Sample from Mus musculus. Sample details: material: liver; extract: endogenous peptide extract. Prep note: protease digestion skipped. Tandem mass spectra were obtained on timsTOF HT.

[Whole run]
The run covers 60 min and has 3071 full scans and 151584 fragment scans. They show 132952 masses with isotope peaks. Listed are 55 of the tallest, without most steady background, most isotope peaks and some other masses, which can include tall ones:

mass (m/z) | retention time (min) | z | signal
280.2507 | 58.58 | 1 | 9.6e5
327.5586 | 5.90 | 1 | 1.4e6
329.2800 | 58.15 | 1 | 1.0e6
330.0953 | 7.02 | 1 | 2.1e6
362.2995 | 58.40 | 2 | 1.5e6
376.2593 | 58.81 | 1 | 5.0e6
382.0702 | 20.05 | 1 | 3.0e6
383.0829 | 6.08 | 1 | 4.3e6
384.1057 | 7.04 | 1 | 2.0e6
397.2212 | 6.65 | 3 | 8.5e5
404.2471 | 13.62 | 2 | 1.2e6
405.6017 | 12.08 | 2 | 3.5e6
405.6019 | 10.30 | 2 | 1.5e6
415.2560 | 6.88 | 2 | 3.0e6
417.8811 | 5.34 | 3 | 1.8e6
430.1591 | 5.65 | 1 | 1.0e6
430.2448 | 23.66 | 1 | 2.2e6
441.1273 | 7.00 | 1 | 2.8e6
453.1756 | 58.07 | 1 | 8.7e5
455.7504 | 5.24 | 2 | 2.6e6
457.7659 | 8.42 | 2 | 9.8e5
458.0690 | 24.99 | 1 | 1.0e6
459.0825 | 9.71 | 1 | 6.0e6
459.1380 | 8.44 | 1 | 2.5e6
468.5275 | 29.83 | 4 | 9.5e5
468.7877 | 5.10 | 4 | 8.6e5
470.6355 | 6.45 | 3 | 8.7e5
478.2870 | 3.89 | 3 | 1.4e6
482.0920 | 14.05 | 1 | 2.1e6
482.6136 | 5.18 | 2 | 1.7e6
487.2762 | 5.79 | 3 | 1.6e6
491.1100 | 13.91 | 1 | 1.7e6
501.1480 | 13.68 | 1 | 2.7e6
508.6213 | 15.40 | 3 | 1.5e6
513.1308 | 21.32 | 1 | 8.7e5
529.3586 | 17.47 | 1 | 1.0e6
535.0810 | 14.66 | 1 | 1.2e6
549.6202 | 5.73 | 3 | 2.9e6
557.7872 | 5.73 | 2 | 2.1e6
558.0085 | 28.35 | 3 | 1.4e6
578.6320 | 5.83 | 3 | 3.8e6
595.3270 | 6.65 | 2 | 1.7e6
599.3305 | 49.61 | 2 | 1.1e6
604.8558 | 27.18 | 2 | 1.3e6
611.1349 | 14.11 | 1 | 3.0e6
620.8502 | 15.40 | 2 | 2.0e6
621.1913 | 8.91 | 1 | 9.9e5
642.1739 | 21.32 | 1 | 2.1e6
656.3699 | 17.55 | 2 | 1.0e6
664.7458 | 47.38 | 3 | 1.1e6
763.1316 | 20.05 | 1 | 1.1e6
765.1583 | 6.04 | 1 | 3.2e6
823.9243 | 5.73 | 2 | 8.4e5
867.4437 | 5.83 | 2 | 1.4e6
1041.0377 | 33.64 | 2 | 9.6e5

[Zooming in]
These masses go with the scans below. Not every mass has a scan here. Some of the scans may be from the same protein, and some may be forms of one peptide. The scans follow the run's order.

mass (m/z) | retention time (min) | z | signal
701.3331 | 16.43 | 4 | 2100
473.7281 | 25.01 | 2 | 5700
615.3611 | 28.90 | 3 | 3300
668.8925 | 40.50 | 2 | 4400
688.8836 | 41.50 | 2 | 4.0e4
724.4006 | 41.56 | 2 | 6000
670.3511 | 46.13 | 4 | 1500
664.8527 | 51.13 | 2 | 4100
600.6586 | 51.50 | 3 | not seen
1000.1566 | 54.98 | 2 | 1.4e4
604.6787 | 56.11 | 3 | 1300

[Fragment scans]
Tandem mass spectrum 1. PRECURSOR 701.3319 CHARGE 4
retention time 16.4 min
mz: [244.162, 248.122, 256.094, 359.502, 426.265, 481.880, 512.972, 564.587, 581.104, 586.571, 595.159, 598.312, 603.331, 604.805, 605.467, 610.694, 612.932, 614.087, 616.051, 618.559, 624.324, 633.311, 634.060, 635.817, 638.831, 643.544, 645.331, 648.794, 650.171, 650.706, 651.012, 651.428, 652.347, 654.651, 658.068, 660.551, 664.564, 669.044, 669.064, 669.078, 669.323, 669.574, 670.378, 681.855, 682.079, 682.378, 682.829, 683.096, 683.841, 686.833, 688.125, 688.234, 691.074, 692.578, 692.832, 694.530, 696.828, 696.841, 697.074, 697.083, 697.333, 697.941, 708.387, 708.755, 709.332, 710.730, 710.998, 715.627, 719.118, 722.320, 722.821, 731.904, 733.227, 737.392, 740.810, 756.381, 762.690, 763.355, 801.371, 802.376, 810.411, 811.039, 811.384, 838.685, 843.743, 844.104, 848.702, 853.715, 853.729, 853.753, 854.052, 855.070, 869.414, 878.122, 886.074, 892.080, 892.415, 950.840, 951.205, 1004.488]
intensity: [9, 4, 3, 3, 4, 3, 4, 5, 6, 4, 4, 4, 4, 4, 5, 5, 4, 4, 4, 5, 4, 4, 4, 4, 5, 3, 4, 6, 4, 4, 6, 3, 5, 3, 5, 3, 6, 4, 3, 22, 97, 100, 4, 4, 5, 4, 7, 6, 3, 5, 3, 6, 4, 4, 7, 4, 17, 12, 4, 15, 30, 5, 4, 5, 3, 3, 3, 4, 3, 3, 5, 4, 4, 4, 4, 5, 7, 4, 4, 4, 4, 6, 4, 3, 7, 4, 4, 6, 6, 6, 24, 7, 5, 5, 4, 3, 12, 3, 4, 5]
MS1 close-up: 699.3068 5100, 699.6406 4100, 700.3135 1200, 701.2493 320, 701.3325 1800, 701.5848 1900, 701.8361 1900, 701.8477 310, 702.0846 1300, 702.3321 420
Assignment: none found

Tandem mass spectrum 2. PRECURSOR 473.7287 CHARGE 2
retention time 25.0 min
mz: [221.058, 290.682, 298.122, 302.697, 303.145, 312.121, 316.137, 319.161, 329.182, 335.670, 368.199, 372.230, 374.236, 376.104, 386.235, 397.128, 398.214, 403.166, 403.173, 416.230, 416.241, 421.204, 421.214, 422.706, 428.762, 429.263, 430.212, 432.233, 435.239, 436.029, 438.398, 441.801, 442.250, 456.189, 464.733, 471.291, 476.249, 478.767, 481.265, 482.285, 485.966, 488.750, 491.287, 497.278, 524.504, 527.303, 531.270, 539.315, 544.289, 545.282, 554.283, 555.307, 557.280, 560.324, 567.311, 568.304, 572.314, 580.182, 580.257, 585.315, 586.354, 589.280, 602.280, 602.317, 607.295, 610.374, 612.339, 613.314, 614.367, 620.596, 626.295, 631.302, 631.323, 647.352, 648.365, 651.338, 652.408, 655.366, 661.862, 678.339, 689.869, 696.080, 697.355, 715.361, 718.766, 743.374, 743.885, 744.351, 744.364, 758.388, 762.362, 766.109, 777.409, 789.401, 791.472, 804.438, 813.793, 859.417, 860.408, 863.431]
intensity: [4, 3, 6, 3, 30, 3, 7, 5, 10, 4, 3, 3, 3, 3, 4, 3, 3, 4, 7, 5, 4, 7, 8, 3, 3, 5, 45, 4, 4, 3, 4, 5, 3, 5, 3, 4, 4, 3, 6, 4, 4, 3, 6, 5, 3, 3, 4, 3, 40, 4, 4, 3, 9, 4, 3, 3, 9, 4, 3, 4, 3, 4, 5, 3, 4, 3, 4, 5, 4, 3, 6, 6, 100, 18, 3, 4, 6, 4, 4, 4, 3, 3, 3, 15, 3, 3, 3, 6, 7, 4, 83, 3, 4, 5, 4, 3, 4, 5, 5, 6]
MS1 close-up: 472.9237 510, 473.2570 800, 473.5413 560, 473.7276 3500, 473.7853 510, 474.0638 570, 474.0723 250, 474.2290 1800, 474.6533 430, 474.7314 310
Assignment: SPMSAGLFH (very strong, 99%)
Source protein: Carboxylesterase 3A (Ces3a, Q63880)
Fragment ions: y(6) = 631.323, y(7) = 762.362, y(8)^2+ = 430.212, y(5) = 544.289, y(2) = 303.145, int(SAGL) = 329.182, int(PMSAGL) = 557.280, b(3) = 316.137, y(8)-18^2+ = 421.204, b(3)-18 = 298.122, y(7)-18 = 744.351, b(7)-18 = 626.295, y(3) = 416.230, y(8) = 859.417, y(6)-18 = 613.314, b(5)-18 = 456.189, b(4) = 403.166

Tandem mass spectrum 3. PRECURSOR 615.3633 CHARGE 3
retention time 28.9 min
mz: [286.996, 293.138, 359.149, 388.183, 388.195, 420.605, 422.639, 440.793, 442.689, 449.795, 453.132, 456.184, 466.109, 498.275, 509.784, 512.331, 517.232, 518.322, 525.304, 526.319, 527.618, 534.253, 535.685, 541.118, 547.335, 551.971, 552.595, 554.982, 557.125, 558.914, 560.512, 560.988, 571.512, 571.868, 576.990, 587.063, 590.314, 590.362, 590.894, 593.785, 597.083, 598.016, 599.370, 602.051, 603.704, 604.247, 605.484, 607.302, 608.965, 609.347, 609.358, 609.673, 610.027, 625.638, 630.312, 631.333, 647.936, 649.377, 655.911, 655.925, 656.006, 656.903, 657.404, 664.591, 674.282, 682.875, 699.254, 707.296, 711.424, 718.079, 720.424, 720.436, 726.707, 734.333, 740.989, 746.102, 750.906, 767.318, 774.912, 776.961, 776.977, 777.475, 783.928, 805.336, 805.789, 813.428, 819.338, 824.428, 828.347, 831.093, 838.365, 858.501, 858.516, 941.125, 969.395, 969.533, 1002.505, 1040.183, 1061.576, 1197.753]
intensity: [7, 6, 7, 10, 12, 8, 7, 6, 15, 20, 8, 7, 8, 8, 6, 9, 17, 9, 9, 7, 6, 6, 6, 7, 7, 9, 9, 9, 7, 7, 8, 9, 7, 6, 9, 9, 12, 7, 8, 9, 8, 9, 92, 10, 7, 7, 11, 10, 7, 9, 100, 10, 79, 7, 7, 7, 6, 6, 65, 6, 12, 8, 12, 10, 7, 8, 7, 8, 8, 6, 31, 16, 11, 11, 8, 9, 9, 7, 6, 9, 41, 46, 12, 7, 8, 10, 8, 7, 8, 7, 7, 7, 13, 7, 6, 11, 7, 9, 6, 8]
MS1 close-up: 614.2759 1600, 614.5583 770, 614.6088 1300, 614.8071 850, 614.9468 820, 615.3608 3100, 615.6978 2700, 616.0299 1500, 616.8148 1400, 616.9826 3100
Assignment: QYLEIGLEPRTGVKLK (strong, 90%)
Source protein: Carboxylesterase 3A (Ces3a, Q63880)
Fragment ions: p-18^3+ = 609.358, y(11)^2+ = 599.370, y(12)^2+ = 655.911, y(14)^2+ isotope = 777.475, y(14)^2+ = 776.977, y(8)^2+ = 449.795, b(4)-17 = 517.232, y(13)^2+ = 720.436, b(14)-18^2+ = 783.928, p-17^3+ = 609.673, b(3)-17 = 388.183, y(14)^3+ = 518.322, y(13)-18^2+ = 711.424, y(11) = 1197.753, y(11)-18^2+ = 590.362, y(15)^2+ = 858.501, b(5)-17 = 630.312, y(8)-18^2+ = 440.793, b(4) = 534.253

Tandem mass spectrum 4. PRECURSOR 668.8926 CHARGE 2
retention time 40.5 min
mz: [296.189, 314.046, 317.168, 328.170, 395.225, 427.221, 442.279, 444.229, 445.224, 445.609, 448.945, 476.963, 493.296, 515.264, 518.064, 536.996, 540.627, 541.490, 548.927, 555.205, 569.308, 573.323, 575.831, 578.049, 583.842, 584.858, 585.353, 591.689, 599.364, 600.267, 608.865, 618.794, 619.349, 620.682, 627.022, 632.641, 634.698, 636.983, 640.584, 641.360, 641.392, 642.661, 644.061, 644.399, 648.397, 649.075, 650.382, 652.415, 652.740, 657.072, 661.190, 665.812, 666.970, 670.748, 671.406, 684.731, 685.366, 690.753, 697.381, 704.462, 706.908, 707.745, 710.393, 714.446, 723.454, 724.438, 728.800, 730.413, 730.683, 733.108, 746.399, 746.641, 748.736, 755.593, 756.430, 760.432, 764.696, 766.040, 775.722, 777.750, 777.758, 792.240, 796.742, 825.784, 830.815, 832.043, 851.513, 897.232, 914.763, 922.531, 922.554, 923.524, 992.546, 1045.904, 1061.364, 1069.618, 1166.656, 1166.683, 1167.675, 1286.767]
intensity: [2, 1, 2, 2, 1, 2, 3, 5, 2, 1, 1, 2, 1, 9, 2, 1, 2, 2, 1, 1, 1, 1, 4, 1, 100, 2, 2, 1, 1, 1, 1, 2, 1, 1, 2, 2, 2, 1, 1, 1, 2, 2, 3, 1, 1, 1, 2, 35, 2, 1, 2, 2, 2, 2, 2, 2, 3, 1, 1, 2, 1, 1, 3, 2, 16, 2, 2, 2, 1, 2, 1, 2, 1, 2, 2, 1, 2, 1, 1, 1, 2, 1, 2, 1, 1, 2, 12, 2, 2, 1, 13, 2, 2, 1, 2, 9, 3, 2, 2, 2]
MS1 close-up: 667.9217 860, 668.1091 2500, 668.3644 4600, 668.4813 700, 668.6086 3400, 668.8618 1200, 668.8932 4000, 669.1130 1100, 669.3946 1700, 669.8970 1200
Assignment: GIPFAQAPLGPLR (very strong, 99%)
Source protein: Carboxylesterase 3A (Ces3a, Q63880)
Fragment ions: y(11)^2+ = 583.842, y(6) = 652.415, y(7) = 723.454, y(9) = 922.554, y(8) = 851.513, y(10) = 1069.618, int(PFAQA) = 515.264, int(PFAQ) = 444.229, y(4) = 442.279, y(11) = 1166.656, b(7) = 685.366

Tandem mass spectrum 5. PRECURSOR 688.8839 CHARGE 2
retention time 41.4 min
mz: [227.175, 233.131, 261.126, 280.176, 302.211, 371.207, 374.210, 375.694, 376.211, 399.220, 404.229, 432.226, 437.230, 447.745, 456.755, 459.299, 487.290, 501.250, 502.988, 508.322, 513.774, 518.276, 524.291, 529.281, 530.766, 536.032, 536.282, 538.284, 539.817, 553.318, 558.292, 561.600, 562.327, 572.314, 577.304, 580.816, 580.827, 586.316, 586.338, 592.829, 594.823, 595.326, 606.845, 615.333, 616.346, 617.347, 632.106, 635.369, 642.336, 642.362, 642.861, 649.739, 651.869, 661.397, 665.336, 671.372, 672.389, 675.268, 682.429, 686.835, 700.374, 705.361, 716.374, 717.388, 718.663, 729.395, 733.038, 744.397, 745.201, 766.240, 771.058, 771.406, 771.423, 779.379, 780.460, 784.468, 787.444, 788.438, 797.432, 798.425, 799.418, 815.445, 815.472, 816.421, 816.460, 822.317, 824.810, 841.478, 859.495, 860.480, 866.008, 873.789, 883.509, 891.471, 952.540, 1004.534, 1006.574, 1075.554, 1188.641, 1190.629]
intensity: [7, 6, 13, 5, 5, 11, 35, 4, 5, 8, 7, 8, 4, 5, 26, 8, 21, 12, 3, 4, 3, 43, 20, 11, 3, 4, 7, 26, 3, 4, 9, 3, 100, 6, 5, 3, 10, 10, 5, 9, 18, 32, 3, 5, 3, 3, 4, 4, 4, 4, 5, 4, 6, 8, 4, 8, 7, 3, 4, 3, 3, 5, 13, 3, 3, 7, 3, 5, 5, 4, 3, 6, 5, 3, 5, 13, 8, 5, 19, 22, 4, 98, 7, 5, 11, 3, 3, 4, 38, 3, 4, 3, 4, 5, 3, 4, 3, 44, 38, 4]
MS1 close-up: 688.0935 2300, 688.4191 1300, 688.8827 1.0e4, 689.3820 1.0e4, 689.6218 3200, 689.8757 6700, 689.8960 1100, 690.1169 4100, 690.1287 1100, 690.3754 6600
Assignment: NKQFPTVPYLLG (very strong, 99%)
Source protein: Carboxylesterase 3A (Ces3a, Q63880)
Fragment ions: y(5) = 562.327, b(7) = 815.445, b(9) = 1075.554, b(4) = 518.276, y(8) = 859.495, b(10) = 1188.641, int(PYL) = 374.210, b(9)^2+ = 538.284, b(8)^2+ = 456.755, b(7)-17 = 798.425, b(7)-18 = 797.432, b(10)^2+ = 594.823, int(PY) = 261.126, b(6) = 716.374, b(4)-17 = 501.250, b(9)-18^2+ = 529.281, b(3) = 371.207, b(10)-17^2+ = 586.316, int(PTVPY) = 558.292, b(7)-18^2+ = 399.220, y(6) = 661.397, int(KQF) = 404.229, int(LL) = 227.175, int(PY-28) = 233.131, b(11)-17^2+ = 642.861, b(5) = 615.333, y(3) = 302.211, b(8)-18^2+ = 447.745, b(11)-18^2+ = 642.362, y(8)-18 = 841.478, y(9) = 1006.574

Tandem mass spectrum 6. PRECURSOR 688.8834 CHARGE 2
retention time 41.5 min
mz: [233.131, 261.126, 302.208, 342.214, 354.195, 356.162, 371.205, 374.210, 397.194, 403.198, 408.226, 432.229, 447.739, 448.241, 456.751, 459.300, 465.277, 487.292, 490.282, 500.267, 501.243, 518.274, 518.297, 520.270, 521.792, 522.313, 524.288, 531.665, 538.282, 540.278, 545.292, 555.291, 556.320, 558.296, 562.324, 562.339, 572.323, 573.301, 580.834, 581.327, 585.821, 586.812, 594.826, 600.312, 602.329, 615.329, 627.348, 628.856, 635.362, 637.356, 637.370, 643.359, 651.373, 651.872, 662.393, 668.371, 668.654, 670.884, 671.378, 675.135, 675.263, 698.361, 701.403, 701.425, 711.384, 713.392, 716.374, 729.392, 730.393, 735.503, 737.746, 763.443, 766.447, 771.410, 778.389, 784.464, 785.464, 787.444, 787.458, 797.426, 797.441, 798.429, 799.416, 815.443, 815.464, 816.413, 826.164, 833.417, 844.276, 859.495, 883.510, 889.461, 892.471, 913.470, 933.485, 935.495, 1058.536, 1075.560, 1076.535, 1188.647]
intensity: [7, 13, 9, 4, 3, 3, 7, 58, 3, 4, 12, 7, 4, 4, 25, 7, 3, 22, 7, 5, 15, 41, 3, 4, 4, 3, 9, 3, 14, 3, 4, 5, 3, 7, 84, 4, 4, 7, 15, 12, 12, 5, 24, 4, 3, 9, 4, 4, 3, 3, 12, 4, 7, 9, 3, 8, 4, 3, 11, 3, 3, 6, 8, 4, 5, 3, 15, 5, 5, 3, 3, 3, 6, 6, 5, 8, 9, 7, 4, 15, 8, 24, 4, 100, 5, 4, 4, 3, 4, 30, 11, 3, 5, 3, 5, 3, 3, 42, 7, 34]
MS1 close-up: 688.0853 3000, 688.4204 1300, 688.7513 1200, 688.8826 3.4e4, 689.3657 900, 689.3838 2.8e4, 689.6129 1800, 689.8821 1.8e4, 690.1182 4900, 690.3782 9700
The same precursor as scan 5 and at about the same time. Recurring here: scan 5's b(8)^2+, b(9), b(9)^2+, b(10), b(10)^2+, y(3), y(5) and y(8).
Assignment: NKQFPTVPYLLG (very strong, 99%)
Source protein: Carboxylesterase 3A (Ces3a, Q63880)
Fragment ions: b(7) = 815.443, y(5) = 562.324, int(PYL) = 374.210, b(9) = 1075.560, b(4) = 518.274, b(10) = 1188.647, y(8) = 859.495, b(8)^2+ = 456.751, b(10)^2+ = 594.826, int(PYLL) = 487.292, b(6) = 716.374, b(4)-17 = 501.243, b(7)-18 = 797.426, b(9)^2+ = 538.282, int(PY) = 261.126, b(7)^2+ = 408.226, b(10)-18^2+ = 585.821, int(PTVPYL) = 671.378, y(3) = 302.208, b(5) = 615.329, b(11)^2+ isotope = 651.872, b(11)^2+ = 651.373, a(7) = 787.444, a(4) = 490.282, int(PY-28) = 233.131, int(PTVPY) = 558.296, b(3) = 371.205, b(6)-18 = 698.361, b(4)-18 = 500.267, b(8)-17^2+ = 448.241, y(4) = 465.277, b(9)-17 = 1058.536

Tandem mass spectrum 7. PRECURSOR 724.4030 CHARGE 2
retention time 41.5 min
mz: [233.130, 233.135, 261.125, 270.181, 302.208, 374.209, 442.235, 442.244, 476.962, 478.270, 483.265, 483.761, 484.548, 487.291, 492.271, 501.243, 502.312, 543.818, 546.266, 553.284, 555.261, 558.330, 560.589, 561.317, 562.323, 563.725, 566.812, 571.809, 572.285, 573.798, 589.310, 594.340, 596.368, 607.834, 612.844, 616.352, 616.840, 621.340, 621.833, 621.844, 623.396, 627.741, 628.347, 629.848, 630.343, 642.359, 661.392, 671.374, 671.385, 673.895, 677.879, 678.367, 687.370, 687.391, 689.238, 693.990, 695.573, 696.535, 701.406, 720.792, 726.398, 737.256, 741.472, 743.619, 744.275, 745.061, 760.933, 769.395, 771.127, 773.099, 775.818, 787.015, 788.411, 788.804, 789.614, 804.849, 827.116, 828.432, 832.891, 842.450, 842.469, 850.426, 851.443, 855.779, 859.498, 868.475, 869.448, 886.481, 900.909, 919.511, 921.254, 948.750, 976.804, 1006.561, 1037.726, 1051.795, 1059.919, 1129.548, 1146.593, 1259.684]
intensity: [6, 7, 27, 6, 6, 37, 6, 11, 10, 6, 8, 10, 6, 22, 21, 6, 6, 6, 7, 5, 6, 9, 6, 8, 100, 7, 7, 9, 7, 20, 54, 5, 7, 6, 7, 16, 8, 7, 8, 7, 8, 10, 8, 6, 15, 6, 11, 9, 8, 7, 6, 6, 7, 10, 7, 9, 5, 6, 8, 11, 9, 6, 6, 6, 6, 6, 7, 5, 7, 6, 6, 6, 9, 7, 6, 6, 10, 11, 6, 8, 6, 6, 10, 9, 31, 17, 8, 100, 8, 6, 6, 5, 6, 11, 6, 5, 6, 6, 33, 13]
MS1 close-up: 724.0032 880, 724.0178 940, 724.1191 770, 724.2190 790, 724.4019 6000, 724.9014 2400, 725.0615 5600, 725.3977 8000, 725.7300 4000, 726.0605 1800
Compared with scan 5, the neutral mass is about 71.04 Da heavier. The peaks in common include that scan's y(3), y(5), y(6), y(8) and y(9). Shifted by that mass, divided by the ion's charge: that scan's b(3) to 442.244 (b(4) here), b(4) to 589.310 (b(5) here), b(7) to 886.481 (b(8) here), b(8)^2+ to 492.271 (b(9)^2+ here), b(9) to 1146.593 (b(10) here).
Assignment: ANKQFPTVPYLLG (very strong, 99%)
Source protein: Carboxylesterase 3A (Ces3a, Q63880)
Fragment ions: y(5) = 562.323, b(8) = 886.481, b(5) = 589.310, int(PYL) = 374.209, b(10) = 1146.593, y(8) = 859.498, int(PY) = 261.125, int(PYLL) = 487.291, b(9)^2+ = 492.271, b(10)^2+ = 573.798, b(8)-18 = 868.475, b(11)^2+ = 630.343, b(11) = 1259.684, y(9) = 1006.561, y(6) = 661.392, b(4) = 442.244, b(9)-17^2+ = 483.761, int(PTVPYL) = 671.374, b(9)-18^2+ = 483.265, a(5) = 561.317, b(11)-17^2+ = 621.833, b(8)-17 = 869.448, b(11)-18^2+ isotope = 621.844, b(5)-17 = 572.285, b(11)-18^2+ = 621.340, b(12)-18^2+ = 677.879, y(3) = 302.208, b(12)-17^2+ = 678.367, int(PY-28) = 233.130, b(7)-18 = 769.395

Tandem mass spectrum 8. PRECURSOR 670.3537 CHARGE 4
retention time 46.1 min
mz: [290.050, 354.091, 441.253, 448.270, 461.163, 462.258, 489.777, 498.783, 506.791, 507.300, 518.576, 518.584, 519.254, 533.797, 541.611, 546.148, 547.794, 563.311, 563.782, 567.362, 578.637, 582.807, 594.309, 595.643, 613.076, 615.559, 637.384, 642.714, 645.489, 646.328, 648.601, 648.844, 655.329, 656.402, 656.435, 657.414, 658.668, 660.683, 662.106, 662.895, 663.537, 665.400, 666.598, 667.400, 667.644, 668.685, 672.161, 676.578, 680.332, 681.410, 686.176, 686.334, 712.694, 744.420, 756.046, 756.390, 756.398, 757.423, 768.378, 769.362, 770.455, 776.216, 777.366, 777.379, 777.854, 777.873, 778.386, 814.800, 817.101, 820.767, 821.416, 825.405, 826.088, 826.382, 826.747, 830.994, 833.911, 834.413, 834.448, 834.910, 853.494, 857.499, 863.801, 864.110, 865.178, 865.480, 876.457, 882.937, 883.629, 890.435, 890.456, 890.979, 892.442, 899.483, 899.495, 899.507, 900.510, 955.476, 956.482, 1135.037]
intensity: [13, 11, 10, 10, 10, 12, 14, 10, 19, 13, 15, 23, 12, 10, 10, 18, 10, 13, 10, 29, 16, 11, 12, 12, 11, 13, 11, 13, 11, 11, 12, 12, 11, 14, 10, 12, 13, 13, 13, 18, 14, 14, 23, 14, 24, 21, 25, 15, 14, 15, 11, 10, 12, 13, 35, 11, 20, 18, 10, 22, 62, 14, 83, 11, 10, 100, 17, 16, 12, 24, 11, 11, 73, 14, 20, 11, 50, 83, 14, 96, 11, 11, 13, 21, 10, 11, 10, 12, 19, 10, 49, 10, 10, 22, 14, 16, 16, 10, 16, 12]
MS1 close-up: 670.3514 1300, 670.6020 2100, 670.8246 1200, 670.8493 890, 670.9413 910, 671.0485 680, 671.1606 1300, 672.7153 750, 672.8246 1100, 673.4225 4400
Assignment: NILDKMEHLSQEDLLENSRPLLA (strong, 90%)
Source protein: Carboxylesterase 3A (Ces3a, Q63880)
Fragment ions: b(13)^2+ isotope = 777.873, b(14)^2+ 2nd isotope = 834.910, b(13)^2+ = 777.366, b(14)^2+ isotope = 834.413, b(21)^3+ = 826.088, y(7) = 770.455, b(14)^2+ = 833.911, b(15)^2+ = 890.456, b(19)^3+ = 756.046, b(13)^3+ = 518.584, y(9)^2+ = 506.791, y(6) = 656.402, y(8) = 899.495, b(14)-17^2+ = 825.405, b(11)-18^2+ = 646.328, b(11)^2+ = 655.329, y(8)-18^2+ = 441.253, b(9)^2+ = 547.794

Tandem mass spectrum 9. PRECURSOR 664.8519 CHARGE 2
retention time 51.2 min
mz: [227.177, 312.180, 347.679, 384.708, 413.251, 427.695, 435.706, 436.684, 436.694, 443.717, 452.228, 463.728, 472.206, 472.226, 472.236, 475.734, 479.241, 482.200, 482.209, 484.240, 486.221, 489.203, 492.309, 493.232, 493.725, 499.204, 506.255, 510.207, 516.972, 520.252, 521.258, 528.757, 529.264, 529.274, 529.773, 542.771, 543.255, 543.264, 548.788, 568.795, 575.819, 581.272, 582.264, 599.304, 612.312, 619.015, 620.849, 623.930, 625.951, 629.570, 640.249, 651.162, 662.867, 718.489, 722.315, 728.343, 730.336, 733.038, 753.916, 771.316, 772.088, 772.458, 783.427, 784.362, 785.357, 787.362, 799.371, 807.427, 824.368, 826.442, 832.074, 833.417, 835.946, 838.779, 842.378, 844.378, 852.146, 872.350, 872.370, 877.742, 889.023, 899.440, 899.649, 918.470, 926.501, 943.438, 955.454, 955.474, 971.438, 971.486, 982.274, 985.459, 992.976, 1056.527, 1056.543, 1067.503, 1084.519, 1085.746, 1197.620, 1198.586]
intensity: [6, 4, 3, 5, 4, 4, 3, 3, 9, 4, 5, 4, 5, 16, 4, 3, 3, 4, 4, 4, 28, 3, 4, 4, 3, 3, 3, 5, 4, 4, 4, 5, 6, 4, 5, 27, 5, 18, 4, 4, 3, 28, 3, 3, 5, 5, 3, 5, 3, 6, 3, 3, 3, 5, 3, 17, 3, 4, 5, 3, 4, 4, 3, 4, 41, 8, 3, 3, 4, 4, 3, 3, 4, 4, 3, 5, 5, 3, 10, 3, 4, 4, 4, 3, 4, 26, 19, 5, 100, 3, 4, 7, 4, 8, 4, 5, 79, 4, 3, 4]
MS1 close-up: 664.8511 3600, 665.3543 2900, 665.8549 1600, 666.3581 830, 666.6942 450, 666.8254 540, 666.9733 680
Assignment: VTNHEFGWLLL (very strong, 99%)
Source protein: Carboxylesterase 3A (Ces3a, Q63880) (or a close relative)
Fragment ions: b(8) = 971.438, b(9) = 1084.519, b(7) = 785.357, b(8)^2+ = 486.221, b(5) = 581.272, b(9)^2+ = 542.771, b(6) = 728.343, a(9) = 1056.527, y(2)-18 = 227.177, b(4) = 452.228, b(9)-17 = 1067.503, int(TNHE) = 482.200, b(10)^2+ = 599.304, b(10) = 1197.620

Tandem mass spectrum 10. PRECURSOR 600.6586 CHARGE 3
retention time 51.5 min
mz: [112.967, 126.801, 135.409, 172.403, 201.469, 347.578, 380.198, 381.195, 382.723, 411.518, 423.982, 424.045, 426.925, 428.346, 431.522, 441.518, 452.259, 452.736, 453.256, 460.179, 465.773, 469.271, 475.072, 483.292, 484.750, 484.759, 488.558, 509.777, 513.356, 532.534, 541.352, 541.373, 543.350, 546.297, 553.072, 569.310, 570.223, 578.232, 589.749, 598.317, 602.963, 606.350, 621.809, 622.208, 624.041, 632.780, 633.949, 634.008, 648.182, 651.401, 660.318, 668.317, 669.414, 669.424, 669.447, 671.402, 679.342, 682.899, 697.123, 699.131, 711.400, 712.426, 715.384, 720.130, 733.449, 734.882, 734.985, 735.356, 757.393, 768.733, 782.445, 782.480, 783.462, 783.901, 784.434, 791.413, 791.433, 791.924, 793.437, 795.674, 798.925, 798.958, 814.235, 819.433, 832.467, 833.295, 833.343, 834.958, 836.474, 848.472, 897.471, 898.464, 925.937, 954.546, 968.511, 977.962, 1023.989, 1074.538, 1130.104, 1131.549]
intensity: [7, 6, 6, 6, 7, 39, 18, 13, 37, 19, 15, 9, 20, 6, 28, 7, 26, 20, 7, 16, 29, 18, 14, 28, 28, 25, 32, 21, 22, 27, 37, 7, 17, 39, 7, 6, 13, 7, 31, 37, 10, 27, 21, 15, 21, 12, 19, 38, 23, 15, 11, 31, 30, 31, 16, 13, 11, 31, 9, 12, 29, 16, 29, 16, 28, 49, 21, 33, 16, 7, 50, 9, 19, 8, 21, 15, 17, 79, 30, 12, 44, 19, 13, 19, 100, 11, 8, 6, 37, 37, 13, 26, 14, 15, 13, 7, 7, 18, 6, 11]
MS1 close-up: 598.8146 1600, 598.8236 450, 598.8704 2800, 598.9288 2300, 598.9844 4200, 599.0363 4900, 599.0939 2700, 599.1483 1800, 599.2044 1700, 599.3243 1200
Assignment: ASRLLQYADALEHLLS (very strong, 99%)
Source protein: NADH dehydrogenase [ubiquinone] 1 alpha subcomplex subunit 10, mitochondrial (Ndufa10, Q99LC3)
Fragment ions: b(7) = 832.467, y(7) = 782.445, b(13)^2+ = 734.882, y(5) = 598.317, y(7)-18^2+ = 382.723, b(5) = 541.352, b(6) = 669.414, y(6) = 711.400, b(8)^2+ = 452.259, y(9)^2+ = 484.759, a(5) = 513.356, y(11)-17^2+ = 621.809, b(9)^2+ = 509.777, y(4) = 469.271, b(14)^2+ = 791.413, b(6)-18 = 651.401, y(9) = 968.511, y(8) = 897.471, y(10) = 1131.549

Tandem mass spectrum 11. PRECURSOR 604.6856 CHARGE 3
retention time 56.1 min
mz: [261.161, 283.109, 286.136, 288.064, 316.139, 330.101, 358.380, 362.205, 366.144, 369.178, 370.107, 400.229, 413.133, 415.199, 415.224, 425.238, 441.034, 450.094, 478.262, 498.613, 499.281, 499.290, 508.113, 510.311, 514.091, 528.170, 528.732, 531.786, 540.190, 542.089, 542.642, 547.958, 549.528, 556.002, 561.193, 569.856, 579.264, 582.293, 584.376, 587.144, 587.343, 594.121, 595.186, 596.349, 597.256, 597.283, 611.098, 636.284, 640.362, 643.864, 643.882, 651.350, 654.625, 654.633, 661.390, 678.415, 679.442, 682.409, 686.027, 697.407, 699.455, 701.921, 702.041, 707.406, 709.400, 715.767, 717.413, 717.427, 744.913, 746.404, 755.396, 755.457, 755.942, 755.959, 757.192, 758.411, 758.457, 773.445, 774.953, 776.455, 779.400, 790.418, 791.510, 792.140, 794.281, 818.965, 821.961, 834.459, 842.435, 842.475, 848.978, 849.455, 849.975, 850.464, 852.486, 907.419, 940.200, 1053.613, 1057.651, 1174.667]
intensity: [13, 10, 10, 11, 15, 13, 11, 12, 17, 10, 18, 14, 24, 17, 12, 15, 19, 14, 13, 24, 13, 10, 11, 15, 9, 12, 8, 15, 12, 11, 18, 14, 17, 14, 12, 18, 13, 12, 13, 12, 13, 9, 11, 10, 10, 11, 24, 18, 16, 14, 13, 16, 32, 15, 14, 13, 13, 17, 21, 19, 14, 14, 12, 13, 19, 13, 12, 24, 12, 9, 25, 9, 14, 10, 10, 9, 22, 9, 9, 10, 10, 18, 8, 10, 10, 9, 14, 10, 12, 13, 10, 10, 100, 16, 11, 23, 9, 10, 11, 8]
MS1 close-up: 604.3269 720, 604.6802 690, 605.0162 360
Assignment: IGDQILDLSVIKHLFT (strong, 90%)
Source protein: Fumarylacetoacetase (Fah, P35505)
Fragment ions: y(15)^2+ = 849.975, b(7) = 755.396, y(6) = 758.457, b(8)-18 = 850.464, b(6) = 640.362, y(3)-18 = 362.205, y(9) = 1057.651, b(3) = 286.136, b(14)^2+ = 773.445

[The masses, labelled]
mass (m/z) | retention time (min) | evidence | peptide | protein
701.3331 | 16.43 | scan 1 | unknown | -
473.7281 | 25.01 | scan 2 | SPMSAGLFH | Ces3a
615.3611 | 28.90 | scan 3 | QYLEIGLEPRTGVKLK | Ces3a
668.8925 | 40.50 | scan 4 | GIPFAQAPLGPLR | Ces3a
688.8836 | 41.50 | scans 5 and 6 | NKQFPTVPYLLG | Ces3a
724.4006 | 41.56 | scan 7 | ANKQFPTVPYLLG | Ces3a
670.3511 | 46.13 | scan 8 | NILDKMEHLSQEDLLENSRPLLA | Ces3a
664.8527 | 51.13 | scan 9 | VTNHEFGWLLL | Ces3a (or a close relative)
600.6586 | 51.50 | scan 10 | ASRLLQYADALEHLLS | Ndufa10
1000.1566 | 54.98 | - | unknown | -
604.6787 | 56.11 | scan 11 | IGDQILDLSVIKHLFT | Fah

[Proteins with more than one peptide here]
- Scans 2, 3, 4, 5, 6, 7, 8 and 9: 7 peptides of Carboxylesterase 3A (Ces3a, Q63880). These scans cover residues 65-77, 244-252, 330-353, 357-379 and 525-540 of its 571 residues. 1 of the peptides could also come from a close relative.